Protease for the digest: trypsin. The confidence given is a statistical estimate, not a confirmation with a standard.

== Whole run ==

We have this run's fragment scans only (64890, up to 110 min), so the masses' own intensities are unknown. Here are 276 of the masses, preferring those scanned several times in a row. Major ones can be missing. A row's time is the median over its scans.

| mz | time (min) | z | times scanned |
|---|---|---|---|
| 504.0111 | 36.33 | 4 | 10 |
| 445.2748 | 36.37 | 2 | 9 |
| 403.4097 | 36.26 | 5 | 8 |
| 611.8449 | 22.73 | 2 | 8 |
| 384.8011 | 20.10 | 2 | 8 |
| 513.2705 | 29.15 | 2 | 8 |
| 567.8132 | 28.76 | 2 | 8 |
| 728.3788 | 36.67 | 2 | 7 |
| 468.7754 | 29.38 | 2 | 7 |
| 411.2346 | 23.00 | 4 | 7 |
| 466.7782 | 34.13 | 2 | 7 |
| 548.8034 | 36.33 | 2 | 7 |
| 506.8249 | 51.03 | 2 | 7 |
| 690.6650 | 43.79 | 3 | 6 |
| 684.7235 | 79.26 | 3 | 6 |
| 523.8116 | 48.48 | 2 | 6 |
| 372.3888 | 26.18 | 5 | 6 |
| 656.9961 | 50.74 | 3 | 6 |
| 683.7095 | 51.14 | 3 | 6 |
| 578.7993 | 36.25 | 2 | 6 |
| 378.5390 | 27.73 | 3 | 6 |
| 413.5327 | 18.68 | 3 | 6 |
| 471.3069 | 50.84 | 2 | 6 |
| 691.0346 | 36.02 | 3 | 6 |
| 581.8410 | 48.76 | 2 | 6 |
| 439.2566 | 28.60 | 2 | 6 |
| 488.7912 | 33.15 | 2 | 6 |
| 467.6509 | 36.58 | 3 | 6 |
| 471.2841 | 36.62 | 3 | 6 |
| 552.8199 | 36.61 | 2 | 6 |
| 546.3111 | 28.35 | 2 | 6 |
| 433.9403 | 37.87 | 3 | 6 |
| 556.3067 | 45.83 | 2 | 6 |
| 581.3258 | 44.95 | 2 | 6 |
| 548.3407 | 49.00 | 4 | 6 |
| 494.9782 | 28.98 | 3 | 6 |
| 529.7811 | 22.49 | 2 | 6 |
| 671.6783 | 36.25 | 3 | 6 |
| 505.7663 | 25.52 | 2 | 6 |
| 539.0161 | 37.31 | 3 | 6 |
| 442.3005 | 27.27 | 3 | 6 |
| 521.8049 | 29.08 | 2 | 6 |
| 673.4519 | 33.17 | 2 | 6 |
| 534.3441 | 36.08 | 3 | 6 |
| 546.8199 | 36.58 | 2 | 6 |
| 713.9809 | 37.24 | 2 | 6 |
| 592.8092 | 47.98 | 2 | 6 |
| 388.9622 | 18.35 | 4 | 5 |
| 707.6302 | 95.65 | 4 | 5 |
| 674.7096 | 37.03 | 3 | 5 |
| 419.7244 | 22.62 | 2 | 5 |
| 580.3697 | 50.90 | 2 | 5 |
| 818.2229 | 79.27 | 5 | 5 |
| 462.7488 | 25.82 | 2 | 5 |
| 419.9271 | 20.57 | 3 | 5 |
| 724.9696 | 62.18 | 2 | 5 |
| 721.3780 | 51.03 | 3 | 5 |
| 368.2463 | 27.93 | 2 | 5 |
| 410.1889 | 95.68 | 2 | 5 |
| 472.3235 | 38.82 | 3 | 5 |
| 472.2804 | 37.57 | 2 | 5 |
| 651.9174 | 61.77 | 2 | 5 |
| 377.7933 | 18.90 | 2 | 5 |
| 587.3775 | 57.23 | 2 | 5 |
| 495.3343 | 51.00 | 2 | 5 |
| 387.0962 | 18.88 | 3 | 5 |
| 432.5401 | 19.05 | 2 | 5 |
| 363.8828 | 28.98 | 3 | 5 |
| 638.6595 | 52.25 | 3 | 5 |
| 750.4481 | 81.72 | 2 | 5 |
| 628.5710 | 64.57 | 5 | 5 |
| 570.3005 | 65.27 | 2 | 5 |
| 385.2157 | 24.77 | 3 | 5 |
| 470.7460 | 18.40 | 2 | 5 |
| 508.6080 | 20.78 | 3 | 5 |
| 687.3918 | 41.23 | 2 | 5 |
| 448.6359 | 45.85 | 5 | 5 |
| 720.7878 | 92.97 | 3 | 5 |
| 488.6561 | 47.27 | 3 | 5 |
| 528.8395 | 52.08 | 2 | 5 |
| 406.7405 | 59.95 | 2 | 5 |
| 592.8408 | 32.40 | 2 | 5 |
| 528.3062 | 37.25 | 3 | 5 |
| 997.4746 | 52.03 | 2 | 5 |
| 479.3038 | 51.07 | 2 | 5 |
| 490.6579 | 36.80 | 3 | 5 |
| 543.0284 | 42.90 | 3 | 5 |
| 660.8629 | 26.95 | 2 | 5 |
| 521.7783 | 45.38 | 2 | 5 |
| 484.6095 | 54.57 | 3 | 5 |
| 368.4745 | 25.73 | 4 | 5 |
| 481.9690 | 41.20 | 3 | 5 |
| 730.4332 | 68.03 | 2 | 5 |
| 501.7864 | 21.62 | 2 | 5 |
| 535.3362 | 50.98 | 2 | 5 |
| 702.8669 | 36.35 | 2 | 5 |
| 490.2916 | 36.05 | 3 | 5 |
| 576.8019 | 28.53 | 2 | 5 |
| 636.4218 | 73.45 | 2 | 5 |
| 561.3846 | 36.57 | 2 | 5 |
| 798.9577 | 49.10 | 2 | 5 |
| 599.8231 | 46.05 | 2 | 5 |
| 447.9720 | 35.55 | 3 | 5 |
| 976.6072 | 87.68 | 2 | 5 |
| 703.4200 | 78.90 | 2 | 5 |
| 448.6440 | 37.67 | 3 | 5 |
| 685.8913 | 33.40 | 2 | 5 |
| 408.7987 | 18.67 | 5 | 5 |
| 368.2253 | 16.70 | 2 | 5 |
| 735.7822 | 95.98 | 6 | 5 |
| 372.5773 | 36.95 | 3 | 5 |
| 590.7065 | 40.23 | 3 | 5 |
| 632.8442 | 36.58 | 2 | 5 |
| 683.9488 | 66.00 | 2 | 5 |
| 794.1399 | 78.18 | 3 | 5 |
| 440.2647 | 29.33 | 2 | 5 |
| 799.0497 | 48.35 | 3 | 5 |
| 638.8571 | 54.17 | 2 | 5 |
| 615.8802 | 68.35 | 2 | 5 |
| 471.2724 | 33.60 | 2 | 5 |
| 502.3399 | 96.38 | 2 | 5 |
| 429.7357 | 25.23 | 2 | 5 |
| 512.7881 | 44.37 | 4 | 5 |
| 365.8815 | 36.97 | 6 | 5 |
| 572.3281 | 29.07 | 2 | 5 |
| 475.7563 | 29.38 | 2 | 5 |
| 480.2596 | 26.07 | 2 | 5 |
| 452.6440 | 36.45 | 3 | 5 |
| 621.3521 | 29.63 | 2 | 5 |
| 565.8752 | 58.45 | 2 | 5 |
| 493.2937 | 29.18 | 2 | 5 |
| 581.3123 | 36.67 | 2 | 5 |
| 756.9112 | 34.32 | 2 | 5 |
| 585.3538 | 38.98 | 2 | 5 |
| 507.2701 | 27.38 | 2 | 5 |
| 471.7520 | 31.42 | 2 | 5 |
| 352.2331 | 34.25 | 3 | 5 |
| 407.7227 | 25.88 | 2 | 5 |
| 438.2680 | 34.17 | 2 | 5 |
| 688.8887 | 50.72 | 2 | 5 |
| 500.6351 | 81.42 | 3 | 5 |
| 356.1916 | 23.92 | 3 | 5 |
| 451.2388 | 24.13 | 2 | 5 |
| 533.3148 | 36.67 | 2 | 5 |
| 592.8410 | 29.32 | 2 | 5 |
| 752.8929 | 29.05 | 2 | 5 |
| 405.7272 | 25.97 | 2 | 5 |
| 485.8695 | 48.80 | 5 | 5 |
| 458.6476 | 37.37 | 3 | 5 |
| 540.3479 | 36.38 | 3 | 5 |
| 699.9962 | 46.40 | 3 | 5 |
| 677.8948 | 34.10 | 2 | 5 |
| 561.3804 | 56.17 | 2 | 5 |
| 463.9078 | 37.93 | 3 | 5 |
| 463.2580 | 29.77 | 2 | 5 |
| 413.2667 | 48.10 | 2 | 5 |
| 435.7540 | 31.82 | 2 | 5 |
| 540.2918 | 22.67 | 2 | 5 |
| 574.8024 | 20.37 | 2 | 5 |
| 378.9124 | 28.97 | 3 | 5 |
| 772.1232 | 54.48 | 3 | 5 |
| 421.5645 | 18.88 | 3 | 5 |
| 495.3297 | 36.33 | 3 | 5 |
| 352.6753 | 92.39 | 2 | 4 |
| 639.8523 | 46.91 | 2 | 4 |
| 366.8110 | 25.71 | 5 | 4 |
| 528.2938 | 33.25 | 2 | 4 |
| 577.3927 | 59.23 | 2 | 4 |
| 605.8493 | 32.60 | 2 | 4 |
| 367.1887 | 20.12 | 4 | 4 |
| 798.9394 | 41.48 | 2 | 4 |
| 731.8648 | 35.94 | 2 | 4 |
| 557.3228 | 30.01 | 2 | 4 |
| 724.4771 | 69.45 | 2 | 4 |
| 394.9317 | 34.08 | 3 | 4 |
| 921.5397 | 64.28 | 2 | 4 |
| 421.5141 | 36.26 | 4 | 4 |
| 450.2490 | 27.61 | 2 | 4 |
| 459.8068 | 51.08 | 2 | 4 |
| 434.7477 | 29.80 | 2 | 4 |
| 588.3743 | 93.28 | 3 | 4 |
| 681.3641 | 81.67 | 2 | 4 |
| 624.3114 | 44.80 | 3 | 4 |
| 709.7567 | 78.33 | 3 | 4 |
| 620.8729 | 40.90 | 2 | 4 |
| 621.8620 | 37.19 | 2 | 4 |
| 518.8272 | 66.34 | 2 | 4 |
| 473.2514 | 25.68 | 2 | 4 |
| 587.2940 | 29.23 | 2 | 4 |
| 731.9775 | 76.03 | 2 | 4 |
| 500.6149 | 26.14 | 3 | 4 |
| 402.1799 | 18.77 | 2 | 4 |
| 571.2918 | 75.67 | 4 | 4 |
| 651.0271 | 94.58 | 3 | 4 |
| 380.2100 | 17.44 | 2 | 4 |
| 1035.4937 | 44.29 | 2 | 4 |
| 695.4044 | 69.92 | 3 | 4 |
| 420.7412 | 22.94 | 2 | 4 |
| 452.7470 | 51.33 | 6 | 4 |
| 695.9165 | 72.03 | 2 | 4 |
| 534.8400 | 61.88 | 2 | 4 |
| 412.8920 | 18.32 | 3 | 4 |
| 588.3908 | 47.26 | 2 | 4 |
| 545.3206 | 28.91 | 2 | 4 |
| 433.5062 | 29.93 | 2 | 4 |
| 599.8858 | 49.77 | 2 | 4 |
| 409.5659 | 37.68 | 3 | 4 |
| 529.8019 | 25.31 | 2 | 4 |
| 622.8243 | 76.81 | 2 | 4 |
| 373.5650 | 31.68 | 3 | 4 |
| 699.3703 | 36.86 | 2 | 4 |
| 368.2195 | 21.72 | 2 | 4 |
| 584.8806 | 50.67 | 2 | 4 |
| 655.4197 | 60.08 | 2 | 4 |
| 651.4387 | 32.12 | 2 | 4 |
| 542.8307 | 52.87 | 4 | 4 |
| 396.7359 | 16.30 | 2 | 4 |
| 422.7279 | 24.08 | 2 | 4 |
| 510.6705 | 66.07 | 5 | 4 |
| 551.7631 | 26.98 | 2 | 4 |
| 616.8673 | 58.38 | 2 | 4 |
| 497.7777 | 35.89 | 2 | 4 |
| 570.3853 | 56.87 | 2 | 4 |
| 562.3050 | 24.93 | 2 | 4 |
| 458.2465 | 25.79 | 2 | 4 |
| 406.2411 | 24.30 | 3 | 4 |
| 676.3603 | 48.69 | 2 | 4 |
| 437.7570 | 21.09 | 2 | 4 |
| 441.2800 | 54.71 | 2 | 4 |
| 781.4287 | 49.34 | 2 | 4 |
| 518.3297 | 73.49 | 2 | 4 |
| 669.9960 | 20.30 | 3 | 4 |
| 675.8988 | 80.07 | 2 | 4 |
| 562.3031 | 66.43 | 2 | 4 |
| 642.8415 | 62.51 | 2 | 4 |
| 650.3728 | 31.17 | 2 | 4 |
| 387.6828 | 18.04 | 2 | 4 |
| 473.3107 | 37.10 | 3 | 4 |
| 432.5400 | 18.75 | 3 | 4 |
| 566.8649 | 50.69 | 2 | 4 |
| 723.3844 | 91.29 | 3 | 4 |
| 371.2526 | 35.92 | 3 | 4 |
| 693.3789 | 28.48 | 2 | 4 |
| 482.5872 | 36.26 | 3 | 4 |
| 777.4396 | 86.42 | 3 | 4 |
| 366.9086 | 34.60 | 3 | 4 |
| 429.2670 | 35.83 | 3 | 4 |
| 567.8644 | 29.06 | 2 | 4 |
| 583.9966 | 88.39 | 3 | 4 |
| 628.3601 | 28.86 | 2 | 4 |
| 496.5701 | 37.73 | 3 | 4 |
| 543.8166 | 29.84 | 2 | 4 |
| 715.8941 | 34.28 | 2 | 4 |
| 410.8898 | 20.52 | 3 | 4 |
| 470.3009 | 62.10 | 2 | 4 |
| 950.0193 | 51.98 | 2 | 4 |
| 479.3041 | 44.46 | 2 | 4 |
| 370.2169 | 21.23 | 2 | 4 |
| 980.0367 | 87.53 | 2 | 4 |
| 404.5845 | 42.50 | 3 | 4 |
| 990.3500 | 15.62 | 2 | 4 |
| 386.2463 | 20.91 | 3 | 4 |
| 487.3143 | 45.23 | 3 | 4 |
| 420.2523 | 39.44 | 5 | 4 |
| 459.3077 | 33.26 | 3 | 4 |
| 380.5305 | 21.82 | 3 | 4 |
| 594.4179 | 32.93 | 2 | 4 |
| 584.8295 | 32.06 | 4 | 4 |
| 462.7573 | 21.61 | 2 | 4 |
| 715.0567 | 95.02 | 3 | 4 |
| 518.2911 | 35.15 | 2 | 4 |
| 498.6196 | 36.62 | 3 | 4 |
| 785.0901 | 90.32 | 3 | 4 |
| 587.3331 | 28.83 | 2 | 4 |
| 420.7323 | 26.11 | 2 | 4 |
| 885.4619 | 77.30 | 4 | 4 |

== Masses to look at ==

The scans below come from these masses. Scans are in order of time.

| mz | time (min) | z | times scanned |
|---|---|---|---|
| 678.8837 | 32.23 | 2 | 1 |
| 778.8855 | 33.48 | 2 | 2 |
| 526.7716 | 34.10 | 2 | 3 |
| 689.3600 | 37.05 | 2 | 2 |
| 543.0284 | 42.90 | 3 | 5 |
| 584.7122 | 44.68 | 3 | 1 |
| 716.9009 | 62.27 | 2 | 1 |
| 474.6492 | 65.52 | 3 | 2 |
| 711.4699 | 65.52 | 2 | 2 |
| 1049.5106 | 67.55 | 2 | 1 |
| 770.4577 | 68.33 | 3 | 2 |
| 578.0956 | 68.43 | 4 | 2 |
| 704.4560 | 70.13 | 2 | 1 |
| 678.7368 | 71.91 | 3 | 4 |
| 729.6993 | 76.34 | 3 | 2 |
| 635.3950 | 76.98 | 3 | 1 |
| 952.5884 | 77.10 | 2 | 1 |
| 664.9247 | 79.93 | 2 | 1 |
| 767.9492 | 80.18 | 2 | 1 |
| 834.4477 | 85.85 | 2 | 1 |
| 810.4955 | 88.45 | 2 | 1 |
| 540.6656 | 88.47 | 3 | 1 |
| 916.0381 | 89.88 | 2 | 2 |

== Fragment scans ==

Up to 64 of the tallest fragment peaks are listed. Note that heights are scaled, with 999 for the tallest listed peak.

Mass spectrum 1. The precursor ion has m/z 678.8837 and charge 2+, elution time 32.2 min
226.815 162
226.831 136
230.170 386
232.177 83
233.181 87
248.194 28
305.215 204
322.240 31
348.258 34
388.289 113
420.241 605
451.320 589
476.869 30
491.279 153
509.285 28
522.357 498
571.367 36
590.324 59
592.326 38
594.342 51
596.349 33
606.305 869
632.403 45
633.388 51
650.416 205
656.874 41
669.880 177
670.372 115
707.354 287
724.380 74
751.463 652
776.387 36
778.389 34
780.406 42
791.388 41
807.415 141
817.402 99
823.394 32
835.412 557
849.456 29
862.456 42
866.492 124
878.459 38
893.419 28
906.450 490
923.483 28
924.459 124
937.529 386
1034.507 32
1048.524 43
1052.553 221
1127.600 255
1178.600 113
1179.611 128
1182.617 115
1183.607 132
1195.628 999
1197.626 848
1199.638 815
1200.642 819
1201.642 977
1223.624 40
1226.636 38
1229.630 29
Possible peptides:
- (+304.21)-DADTQAK(+304.21) | 99%
Annotation:
451.32  y1
522.36  y2
650.42  y3
751.46  y4
866.49  y5
937.53  y6
420.24  b1
491.28  b2
606.31  b3
707.35  b4
835.41  b5
906.45  b6
632.40  y3-H2O
633.39  y3-NH3
849.46  y5-NH3
817.40  b5-H2O
807.42  a5
878.46  a6
669.88  p-H2O++
670.37  p-NH3++
305.22  cleaved tag

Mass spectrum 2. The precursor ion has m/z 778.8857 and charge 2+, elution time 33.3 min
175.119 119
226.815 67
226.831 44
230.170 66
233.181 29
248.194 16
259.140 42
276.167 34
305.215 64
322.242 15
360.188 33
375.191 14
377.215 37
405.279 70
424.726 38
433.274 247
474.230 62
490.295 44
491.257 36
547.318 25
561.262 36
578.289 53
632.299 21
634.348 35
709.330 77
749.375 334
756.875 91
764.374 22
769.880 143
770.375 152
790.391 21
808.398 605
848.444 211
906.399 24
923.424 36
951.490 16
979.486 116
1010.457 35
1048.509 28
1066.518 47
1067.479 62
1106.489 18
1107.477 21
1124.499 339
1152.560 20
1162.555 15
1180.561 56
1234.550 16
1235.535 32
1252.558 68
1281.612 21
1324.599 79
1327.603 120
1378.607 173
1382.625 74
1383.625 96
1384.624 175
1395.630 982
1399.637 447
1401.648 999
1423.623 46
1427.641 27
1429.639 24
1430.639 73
Possible peptides:
- (+304.21)-QGGSDVMSNTTR | 99%
Annotation:
175.12  y1
276.17  y2
377.22  y3
491.26  y4
578.29  y5
709.33  y6
808.40  y7
923.42  y8
1010.46  y9
1067.48  y10
1124.50  y11
433.27  b1
490.30  b2
547.32  b3
634.35  b4
749.38  b5
848.44  b6
979.49  b7
1066.52  b8
1180.56  b9
1281.61  b10
259.14  y2-NH3
360.19  y3-NH3
474.23  y4-NH3
561.26  y5-NH3
790.39  y7-H2O
906.40  y8-NH3
1106.49  y11-H2O
1107.48  y11-NH3
1048.51  b8-H2O
1162.56  b9-H2O
405.28  a1
951.49  a7
1152.56  a9
769.88  p-H2O++
770.38  p-NH3++
305.22  cleaved tag

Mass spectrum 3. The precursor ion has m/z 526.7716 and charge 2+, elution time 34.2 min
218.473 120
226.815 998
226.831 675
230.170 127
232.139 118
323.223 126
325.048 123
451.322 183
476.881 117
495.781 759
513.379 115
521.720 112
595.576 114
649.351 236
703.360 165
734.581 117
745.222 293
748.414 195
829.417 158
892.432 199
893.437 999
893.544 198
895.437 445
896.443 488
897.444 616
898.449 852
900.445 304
Possible peptides: no reliable match

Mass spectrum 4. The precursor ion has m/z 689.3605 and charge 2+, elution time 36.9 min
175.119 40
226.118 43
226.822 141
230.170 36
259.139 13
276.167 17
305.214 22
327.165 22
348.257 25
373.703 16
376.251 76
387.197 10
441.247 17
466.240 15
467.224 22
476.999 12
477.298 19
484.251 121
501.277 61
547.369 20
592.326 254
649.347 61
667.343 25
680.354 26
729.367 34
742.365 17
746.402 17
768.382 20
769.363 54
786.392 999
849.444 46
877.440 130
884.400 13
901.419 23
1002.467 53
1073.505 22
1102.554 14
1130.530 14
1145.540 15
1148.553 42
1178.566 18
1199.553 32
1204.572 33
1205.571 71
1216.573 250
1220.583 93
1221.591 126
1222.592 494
Possible peptides:
- (+304.21)-ATDGPMPQTR | 99%
Annotation:
175.12  y1
276.17  y2
501.28  y4
729.37  y6
786.39  y7
901.42  y8
1002.47  y9
376.25  b1
477.30  b2
592.33  b3
649.35  b4
746.40  b5
877.44  b6
1102.55  b8
259.14  y2-NH3
387.20  y3-NH3
484.25  y4-NH3
768.38  y7-H2O
769.36  y7-NH3
884.40  y8-NH3
348.26  a1
849.44  a6
680.35  p-H2O++
226.12  int(PQ)
327.17  int(PQT)
305.21  cleaved tag

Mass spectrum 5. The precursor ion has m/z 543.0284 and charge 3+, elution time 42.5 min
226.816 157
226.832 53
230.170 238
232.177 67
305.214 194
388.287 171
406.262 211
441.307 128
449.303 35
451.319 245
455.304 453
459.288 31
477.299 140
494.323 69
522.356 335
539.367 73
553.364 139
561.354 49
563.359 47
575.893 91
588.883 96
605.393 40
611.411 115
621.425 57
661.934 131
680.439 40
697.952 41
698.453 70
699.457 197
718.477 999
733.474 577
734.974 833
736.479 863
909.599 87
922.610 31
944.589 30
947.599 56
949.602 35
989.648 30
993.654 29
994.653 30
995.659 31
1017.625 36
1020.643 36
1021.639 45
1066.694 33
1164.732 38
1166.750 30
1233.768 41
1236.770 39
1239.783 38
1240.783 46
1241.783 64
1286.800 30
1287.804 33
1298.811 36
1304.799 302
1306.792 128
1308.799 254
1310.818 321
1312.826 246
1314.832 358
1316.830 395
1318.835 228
Possible peptides:
- (+304.21)-TAK(+304.21)PVAK(+304.21) | 99%
Annotation:
451.32  y1
522.36  y2
621.43  y3
718.48  y4
575.89  y5++
611.41  y6++
406.26  b1
477.30  b2
909.60  b3
455.30  b3++
553.36  b5++
588.88  b6++
459.29  b2-H2O
449.30  a2
305.21  cleaved tag

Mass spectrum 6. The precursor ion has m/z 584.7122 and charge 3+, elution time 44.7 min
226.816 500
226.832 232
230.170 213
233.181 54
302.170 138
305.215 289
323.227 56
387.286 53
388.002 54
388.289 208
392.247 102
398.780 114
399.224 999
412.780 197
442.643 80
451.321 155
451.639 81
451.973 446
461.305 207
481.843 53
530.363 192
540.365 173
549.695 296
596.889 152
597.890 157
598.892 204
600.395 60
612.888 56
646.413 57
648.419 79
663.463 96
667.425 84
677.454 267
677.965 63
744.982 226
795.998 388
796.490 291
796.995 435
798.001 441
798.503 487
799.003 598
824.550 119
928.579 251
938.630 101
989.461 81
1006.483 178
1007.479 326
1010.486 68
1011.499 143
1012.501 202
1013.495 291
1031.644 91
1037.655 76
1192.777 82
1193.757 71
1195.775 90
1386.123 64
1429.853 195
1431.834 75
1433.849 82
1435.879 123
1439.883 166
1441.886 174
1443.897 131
Possible peptides:
- (+304.21)-SK(+304.21)PK(+304.21)PPVS | 95%
Annotation:
302.17  y3
399.22  y4
928.58  y6
392.25  b1
824.55  b2
412.78  b2++
461.31  b3++
677.45  b4++
305.22  cleaved tag

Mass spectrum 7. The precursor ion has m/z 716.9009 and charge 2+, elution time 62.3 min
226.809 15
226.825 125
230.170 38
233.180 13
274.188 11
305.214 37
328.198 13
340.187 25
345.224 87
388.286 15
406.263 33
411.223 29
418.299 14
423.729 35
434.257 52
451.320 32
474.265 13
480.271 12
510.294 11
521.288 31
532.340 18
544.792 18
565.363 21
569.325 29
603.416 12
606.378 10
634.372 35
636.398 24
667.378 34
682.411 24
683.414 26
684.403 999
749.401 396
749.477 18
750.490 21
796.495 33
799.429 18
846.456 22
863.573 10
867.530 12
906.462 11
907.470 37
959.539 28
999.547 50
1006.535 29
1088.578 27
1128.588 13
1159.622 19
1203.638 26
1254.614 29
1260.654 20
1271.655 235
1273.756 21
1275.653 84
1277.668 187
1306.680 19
Possible peptides:
- (+304.21)-ESIDPIEAVR | 99%
Annotation:
274.19  y2
345.22  y3
474.27  y4
684.40  y6
799.43  y7
999.55  y9
434.26  b1
521.29  b2
634.37  b3
749.40  b4
846.46  b5
959.54  b6
1088.58  b7
1159.62  b8
328.20  y3-NH3
667.38  y6-NH3
406.26  a1
606.38  a3
340.19  int(PIE)
411.22  int(PIEA)
510.29  int(PIEAV)
305.21  cleaved tag

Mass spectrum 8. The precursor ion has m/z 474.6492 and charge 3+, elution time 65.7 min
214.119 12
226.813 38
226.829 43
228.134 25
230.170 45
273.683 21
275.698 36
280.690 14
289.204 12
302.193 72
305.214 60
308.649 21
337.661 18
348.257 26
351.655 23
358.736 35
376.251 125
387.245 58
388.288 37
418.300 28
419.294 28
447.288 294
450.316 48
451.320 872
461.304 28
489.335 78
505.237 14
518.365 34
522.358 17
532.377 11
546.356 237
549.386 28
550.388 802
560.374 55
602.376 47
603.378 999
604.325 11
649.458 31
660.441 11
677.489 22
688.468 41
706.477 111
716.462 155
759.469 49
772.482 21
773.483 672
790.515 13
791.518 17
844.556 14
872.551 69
Possible peptides:
- (+304.21)-AAVGLGVVK(+304.21) | 99%
Annotation:
451.32  y1
550.39  y2
275.70  y2++
649.46  y3
706.48  y4
376.25  b1
447.29  b2
546.36  b3
603.38  b4
716.46  b5
773.48  b6
872.55  b7
532.38  y2-H2O
688.47  y4-H2O
348.26  a1
419.29  a2
518.37  a3
844.56  a7
228.13  int(AVG)
305.21  cleaved tag

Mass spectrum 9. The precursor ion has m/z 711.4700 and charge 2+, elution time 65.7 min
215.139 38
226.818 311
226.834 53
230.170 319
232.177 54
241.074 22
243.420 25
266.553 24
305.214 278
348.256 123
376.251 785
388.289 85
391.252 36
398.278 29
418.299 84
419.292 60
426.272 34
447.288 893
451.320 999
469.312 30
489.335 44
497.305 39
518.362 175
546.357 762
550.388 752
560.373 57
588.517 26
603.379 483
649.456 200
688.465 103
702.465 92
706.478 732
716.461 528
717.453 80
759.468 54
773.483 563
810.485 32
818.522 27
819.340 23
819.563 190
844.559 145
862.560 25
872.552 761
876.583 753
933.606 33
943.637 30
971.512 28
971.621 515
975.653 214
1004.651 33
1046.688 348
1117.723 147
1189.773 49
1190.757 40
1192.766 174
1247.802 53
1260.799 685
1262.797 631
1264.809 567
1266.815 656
Same neutral mass as scan 8, at another charge and at about the same time. The peaks in common include scan 8's b4, b5, b6, b7, y1, y2, y3 and y4.
Possible peptides:
- (+304.21)-AAVGLGVVK(+304.21) | 99%
Annotation:
451.32  y1
550.39  y2
649.46  y3
706.48  y4
819.56  y5
876.58  y6
975.65  y7
1046.69  y8
376.25  b1
447.29  b2
546.36  b3
603.38  b4
716.46  b5
773.48  b6
872.55  b7
971.62  b8
688.47  y4-H2O
348.26  a1
419.29  a2
518.36  a3
844.56  a7
702.47  p-H2O++
305.21  cleaved tag

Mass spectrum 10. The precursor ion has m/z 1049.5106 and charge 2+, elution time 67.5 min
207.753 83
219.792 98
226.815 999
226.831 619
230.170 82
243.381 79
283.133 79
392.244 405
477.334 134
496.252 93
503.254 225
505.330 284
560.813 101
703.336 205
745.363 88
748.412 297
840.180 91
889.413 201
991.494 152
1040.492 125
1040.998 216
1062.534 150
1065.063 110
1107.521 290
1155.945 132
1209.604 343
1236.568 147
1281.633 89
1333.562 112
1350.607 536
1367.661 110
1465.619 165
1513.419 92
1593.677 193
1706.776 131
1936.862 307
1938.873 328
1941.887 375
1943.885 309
Possible peptides:
- (+304.21)-SIQDNEAFWAEQAER | 99%
Annotation:
503.25  y4
703.34  y6
889.41  y7
1107.52  y9
1236.57  y10
1350.61  y11
1465.62  y12
1593.68  y13
1706.78  y14
392.24  b1
505.33  b2
748.41  b4
991.49  b6
1062.53  b7
1209.60  b8
1333.56  y11-NH3
477.33  a2
1040.49  p-H2O++
1041.00  p-NH3++

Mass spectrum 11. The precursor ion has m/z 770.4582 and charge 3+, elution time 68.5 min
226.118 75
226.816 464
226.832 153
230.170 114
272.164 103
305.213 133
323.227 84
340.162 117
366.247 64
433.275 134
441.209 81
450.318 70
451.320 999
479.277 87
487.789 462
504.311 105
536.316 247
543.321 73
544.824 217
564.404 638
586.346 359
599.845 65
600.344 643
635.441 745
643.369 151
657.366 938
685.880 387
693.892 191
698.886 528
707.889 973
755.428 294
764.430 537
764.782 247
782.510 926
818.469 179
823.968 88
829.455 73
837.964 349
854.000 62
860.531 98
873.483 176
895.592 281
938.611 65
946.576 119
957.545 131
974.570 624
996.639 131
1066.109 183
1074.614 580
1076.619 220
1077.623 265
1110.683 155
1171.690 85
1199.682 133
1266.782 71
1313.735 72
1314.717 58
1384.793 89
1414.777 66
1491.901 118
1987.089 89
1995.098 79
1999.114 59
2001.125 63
Possible peptides:
- (+304.21)-RQAVTNPQNTLFAIK(+304.21) | 99%
Annotation:
451.32  y1
564.40  y2
635.44  y3
782.51  y4
895.59  y5
996.64  y6
1110.68  y7
860.53  b5
974.57  b6
487.79  b6++
536.32  b7++
1199.68  b8
600.34  b8++
1313.74  b9
657.37  b9++
1414.78  b10
707.89  b10++
764.43  b11++
837.96  b12++
873.48  b13++
957.55  b6-NH3
479.28  b6-NH3++
698.89  b10-H2O++
755.43  b11-H2O++
829.46  b12-NH3++
946.58  a6
1171.69  a8
764.78  p-NH3+++
226.12  int(PQ)
340.16  int(NPQ)
441.21  int(TNPQ)
305.21  cleaved tag

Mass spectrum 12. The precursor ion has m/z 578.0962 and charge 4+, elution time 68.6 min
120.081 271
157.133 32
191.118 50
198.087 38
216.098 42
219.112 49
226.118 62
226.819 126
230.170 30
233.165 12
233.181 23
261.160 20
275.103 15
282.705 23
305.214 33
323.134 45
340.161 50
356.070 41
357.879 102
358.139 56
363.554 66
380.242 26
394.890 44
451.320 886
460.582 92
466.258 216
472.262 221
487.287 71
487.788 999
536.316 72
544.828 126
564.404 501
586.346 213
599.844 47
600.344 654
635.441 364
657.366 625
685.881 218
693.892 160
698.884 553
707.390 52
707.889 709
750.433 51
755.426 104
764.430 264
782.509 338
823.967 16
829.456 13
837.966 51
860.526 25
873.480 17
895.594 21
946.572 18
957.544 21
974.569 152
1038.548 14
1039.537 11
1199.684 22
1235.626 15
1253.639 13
Same neutral mass as scan 11, in a different charge state and at about the same time. The peaks in common include that scan's b11++, b12++, b13++, y1, y2, y3, y4 and y5.
Possible peptides:
- (+304.21)-RQAVTNPQNTLFAIK(+304.21) | 99%
Annotation:
451.32  y1
564.40  y2
282.71  y2++
635.44  y3
782.51  y4
895.59  y5
380.24  b4++
860.53  b5
974.57  b6
487.79  b6++
536.32  b7++
1199.68  b8
600.34  b8++
657.37  b9++
707.89  b10++
764.43  b11++
837.97  b12++
873.48  b13++
957.54  b6-NH3
698.88  b10-H2O++
755.43  b11-H2O++
829.46  b12-NH3++
946.57  a6
191.12  int(FA-CO)
198.09  int(TN-H2O)
216.10  int(TN)
219.11  int(FA)
226.12  int(PQ)
233.17  int(LF-CO)
261.16  int(LF)
340.16  int(NPQ)
120.08  F immonium
305.21  cleaved tag

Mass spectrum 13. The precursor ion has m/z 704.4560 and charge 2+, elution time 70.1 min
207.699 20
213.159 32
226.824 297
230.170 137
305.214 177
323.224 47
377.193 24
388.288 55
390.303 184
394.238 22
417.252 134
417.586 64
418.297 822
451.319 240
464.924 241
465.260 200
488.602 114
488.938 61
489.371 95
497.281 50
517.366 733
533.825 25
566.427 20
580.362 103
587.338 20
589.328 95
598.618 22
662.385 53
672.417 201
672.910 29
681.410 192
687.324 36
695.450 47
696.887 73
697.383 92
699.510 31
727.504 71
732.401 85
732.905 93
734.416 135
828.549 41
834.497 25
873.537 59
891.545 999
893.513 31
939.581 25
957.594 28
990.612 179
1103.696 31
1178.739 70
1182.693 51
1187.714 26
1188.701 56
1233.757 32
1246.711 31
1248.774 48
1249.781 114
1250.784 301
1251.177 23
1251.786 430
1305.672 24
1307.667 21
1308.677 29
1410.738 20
Possible peptides:
- (+304.21)-LVPLTEK(+304.21) | 95%
Annotation:
451.32  y1
580.36  y2
681.41  y3
891.55  y5
990.61  y6
418.30  b1
517.37  b2
727.50  b4
828.55  b5
957.59  b6
873.54  y5-H2O
939.58  b6-H2O
390.30  a1
489.37  a2
699.51  a4
695.45  p-H2O++
305.21  cleaved tag

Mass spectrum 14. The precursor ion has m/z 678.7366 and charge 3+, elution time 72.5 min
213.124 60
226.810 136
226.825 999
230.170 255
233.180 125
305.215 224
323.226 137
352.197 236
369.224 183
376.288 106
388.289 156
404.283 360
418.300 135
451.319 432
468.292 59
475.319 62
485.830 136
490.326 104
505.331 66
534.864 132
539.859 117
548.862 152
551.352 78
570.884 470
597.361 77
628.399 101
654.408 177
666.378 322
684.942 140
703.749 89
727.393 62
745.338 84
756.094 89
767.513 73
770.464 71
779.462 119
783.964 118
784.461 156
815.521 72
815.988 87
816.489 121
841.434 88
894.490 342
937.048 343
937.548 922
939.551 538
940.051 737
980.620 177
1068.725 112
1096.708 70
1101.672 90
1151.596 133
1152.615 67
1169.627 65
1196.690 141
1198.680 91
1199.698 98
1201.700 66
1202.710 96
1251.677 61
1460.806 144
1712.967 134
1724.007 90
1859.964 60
Possible peptides:
- (+304.21)-LRPLVGGVPNMQVPPR | 99%
Annotation:
369.22  y3
468.29  y4
727.39  y6
841.43  y7
1151.60  y11
1460.81  y14
418.30  b1
1096.71  b8
548.86  b8++
654.41  b10++
783.96  b12++
352.20  y3-NH3
767.51  b4-NH3
980.62  b7-NH3
490.33  b7-H2O++
539.86  b8-H2O++
1068.73  a8
305.22  cleaved tag
784.46  b12++ M+1

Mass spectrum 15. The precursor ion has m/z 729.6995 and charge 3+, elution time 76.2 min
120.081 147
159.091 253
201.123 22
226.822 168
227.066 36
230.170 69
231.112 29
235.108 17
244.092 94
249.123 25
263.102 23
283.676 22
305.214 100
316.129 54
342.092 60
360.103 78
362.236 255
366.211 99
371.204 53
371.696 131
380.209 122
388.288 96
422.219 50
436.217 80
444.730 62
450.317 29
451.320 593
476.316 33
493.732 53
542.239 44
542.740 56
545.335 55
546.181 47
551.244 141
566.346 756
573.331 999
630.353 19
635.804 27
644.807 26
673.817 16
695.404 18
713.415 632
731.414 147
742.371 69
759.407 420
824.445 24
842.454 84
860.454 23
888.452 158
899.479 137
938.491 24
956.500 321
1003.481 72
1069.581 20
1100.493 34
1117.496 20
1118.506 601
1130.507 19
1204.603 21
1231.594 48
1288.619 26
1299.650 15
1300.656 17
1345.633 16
Possible peptides:
- (+304.21)-GPNWEDDLGGEFDK(+304.21) | 99%
Annotation:
451.32  y1
566.35  y2
283.68  y2++
713.42  y3
842.45  y4
899.48  y5
956.50  y6
1069.58  y7
362.24  b1
573.33  b3
759.41  b4
888.45  b5
1003.48  b6
1118.51  b7
1231.59  b8
1288.62  b9
1345.63  b10
695.40  y3-H2O
824.45  y4-H2O
938.49  y6-H2O
1100.49  b7-H2O
545.34  a3
731.41  a4
860.45  a5
235.11  int(FD-CO)
244.09  int(GGE)
263.10  int(FD)
316.13  int(WE)
342.09  int(EDD-H2O)
360.10  int(EDD)
546.18  int(WEDD)
120.08  F immonium
159.09  W immonium
305.21  cleaved tag

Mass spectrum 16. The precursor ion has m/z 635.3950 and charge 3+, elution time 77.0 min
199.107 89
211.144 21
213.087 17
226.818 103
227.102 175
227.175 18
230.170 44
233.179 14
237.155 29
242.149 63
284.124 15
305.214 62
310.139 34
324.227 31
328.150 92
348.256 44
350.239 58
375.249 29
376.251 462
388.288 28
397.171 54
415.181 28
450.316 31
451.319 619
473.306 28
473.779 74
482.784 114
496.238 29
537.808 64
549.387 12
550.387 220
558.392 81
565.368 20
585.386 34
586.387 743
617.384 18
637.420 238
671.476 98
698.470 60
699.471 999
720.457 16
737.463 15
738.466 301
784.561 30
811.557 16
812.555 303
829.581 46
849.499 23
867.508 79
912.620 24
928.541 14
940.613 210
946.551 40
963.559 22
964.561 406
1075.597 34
Possible peptides:
- (+304.21)-APLLLQPETSVK(+304.21) | 99%
Annotation:
451.32  y1
550.39  y2
637.42  y3
738.47  y4
867.51  y5
964.56  y6
482.78  y6++
376.25  b1
473.31  b2
586.39  b3
699.47  b4
812.56  b5
940.61  b6
720.46  y4-H2O
849.50  y5-H2O
946.55  y6-H2O
473.78  y6-H2O++
1075.60  y7-NH3
537.81  y7-H2O++
348.26  a1
558.39  a3
671.48  a4
784.56  a5
912.62  a6
199.11  int(PE-CO)
211.14  int(PL)
227.10  int(PE)
227.18  int(LL)
242.15  int(LQ)
310.14  int(PET-H2O)
324.23  int(PLL)
328.15  int(PET)
415.18  int(PETS)
565.37  int(PLLLQ)
305.21  cleaved tag

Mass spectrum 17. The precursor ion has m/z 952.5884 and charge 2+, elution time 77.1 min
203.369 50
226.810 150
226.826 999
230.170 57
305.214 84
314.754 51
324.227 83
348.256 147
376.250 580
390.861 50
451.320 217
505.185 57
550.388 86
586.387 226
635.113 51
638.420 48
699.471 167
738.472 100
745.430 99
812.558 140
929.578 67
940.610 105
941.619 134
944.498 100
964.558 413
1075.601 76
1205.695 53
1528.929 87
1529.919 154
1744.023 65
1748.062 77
Same neutral mass as scan 16, at another charge and at about the same time. Recurring here: that scan's b3, b4, b5, b6, y1, y2, y4 and y6.
Possible peptides:
- (+304.21)-APLLLQPETSVK(+304.21) | 99%
Annotation:
451.32  y1
550.39  y2
738.47  y4
964.56  y6
1205.70  y8
1528.93  y11
376.25  b1
586.39  b3
699.47  b4
812.56  b5
940.61  b6
1075.60  y7-NH3
348.26  a1
324.23  int(PLL)
305.21  cleaved tag

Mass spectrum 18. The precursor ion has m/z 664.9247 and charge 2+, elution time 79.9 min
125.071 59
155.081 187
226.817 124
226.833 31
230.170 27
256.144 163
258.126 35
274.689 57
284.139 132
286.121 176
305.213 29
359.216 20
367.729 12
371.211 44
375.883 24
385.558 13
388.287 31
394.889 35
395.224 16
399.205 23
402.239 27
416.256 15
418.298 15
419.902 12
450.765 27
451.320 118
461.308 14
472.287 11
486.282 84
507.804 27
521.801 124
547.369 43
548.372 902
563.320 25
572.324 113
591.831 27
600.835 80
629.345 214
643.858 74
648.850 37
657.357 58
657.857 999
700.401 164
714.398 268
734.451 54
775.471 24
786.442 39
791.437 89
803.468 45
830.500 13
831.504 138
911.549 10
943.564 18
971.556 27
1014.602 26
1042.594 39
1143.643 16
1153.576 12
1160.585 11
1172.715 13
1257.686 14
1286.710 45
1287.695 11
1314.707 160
Possible peptides: not identified
A peptide near this m/z would explain some peaks: (+304.21)-RAEAAPAATGGGIPGMLPWPK(+304.21), 4+, precursor 664.88. Ions: y1 451.32, y2 548.37, y3 734.45, b5 803.47, y4 831.50, b7 971.56, b8 1042.59, b9 1143.64, b11 1257.69, b12 1314.71

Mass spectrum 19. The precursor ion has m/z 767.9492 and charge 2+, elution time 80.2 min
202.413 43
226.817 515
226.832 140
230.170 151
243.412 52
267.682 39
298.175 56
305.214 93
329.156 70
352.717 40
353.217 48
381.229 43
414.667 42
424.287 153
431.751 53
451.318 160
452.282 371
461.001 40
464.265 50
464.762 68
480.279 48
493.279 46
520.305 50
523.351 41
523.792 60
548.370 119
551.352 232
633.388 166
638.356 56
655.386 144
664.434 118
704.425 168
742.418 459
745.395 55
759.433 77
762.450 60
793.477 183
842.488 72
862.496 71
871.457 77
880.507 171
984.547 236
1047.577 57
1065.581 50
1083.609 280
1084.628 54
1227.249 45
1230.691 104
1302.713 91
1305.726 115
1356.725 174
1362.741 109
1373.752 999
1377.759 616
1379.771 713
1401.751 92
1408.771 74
Possible peptides:
- (+304.21)-FVLESPLVNGR | 99%
Annotation:
655.39  y6
742.42  y7
871.46  y8
984.55  y9
1083.61  y10
452.28  b1
551.35  b2
664.43  b3
793.48  b4
880.51  b5
329.16  y3-NH3
638.36  y6-NH3
862.50  b5-H2O
424.29  a1
523.35  a2
759.43  p-NH3++
298.18  int(SPL)
305.21  cleaved tag

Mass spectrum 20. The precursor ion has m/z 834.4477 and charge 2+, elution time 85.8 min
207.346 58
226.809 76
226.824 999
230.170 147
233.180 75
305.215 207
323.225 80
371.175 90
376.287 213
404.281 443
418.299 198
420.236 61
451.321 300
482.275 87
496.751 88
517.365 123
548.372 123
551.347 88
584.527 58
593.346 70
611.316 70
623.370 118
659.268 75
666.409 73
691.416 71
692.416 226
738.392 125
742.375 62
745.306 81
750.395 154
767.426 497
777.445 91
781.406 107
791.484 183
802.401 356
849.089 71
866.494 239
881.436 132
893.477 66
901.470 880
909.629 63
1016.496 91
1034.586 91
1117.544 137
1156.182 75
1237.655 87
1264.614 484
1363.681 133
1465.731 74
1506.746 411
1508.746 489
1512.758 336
Possible peptides:
- (+304.21)-VFTDVPAMAWAR | 99%
Annotation:
802.40  y7
901.47  y8
1016.50  y9
1117.54  y10
1264.61  y11
404.28  b1
551.35  b2
767.43  b4
866.49  b5
1034.59  b7
376.29  a1
371.18  int(PAMA)
305.22  cleaved tag

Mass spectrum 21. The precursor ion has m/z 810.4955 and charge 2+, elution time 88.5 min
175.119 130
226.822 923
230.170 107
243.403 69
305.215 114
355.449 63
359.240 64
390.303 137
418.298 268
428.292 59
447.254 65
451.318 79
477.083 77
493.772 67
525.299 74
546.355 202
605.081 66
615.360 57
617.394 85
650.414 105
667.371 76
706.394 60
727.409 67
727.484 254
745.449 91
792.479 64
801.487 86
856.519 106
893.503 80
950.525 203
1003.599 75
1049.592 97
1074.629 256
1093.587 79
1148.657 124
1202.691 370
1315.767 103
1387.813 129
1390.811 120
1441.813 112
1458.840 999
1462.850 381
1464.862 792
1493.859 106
Possible peptides:
- (+304.21)-LQAFEGVVIAIR | 99%
Annotation:
175.12  y1
359.24  y3
727.48  y7
856.52  y8
1003.60  y9
1074.63  y10
1202.69  y11
418.30  b1
546.36  b2
617.39  b3
893.50  b5
950.53  b6
1049.59  b7
1148.66  b8
1315.77  b10-NH3
390.30  a1
801.49  p-H2O++
305.22  cleaved tag

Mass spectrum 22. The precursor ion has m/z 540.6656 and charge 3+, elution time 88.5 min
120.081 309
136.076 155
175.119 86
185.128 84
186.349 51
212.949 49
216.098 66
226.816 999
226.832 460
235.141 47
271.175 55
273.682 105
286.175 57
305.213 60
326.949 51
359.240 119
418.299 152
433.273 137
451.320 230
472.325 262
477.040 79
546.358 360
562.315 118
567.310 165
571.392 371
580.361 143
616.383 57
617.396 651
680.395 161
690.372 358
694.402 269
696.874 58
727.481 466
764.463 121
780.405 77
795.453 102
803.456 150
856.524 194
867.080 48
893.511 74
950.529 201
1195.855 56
The same neutral mass as scan 21, in a different charge state and at about the same time. Shared peaks include that scan's b2, b3, b5, b6, y1, y3, y7 and y8.
Possible peptides:
- (+304.21)-LQAFEGVVIAIR | 99%
Annotation:
175.12  y1
359.24  y3
472.33  y4
571.39  y5
727.48  y7
856.52  y8
418.30  b1
546.36  b2
617.40  b3
764.46  b4
893.51  b5
950.53  b6
271.18  y2-NH3
185.13  int(IA)
120.08  F immonium
305.21  cleaved tag

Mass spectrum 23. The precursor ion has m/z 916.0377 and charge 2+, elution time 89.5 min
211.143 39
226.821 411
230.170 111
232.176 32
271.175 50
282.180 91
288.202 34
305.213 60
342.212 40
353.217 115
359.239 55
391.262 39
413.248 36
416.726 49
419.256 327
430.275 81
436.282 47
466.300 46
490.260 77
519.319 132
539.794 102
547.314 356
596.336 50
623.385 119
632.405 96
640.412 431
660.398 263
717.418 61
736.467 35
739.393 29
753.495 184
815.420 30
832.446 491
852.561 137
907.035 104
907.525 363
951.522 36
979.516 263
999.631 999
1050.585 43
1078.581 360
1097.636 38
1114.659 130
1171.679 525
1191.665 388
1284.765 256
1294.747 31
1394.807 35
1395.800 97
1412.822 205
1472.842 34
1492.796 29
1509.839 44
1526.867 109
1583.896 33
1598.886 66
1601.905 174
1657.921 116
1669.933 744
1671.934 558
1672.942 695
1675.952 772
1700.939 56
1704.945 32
Possible peptides:
- (+304.21)-NQLGDFVLPIAAIR | 99%
Annotation:
288.20  y2
359.24  y3
430.28  y4
640.41  y6
753.50  y7
852.56  y8
999.63  y9
1114.66  y10
1171.68  y11
1284.77  y12
1412.82  y13
419.26  b1
547.31  b2
660.40  b3
717.42  b4
832.45  b5
979.52  b6
1078.58  b7
1191.67  b8
1472.84  b11
271.18  y2-NH3
342.21  y3-NH3
413.25  y4-NH3
623.39  y6-NH3
736.47  y7-NH3
1097.64  y10-NH3
1394.81  y13-H2O
1395.80  y13-NH3
815.42  b5-NH3
391.26  a1
519.32  a2
632.41  a3
951.52  a6
1050.59  a7
907.04  p-H2O++
907.53  p-NH3++
211.14  int(LP)
282.18  int(PIA)
353.22  int(PIAA)
466.30  int(PIAAI)
305.21  cleaved tag

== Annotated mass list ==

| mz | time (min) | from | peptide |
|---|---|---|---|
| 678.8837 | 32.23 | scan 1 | (+304.21)-DADTQAK(+304.21) |
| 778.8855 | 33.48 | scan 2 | (+304.21)-QGGSDVMSNTTR |
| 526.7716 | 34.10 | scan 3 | unknown |
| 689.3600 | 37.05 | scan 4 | (+304.21)-ATDGPMPQTR |
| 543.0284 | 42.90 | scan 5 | (+304.21)-TAK(+304.21)PVAK(+304.21) |
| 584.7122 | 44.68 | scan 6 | (+304.21)-SK(+304.21)PK(+304.21)PPVS |
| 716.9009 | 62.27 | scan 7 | (+304.21)-ESIDPIEAVR |
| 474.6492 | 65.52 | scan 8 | (+304.21)-AAVGLGVVK(+304.21) |
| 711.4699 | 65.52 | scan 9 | (+304.21)-AAVGLGVVK(+304.21) |
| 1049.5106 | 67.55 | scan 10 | (+304.21)-SIQDNEAFWAEQAER |
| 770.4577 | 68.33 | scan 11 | (+304.21)-RQAVTNPQNTLFAIK(+304.21) |
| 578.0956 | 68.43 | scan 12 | (+304.21)-RQAVTNPQNTLFAIK(+304.21) |
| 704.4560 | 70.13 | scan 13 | (+304.21)-LVPLTEK(+304.21) |
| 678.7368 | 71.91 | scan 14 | (+304.21)-LRPLVGGVPNMQVPPR |
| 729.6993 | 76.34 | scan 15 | (+304.21)-GPNWEDDLGGEFDK(+304.21) |
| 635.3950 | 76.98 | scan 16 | (+304.21)-APLLLQPETSVK(+304.21) |
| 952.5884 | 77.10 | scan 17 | (+304.21)-APLLLQPETSVK(+304.21) |
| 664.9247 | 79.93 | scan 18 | unknown |
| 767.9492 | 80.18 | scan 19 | (+304.21)-FVLESPLVNGR |
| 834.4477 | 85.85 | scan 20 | (+304.21)-VFTDVPAMAWAR |
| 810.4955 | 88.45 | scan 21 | (+304.21)-LQAFEGVVIAIR |
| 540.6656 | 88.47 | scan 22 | (+304.21)-LQAFEGVVIAIR |
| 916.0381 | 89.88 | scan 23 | (+304.21)-NQLGDFVLPIAAIR |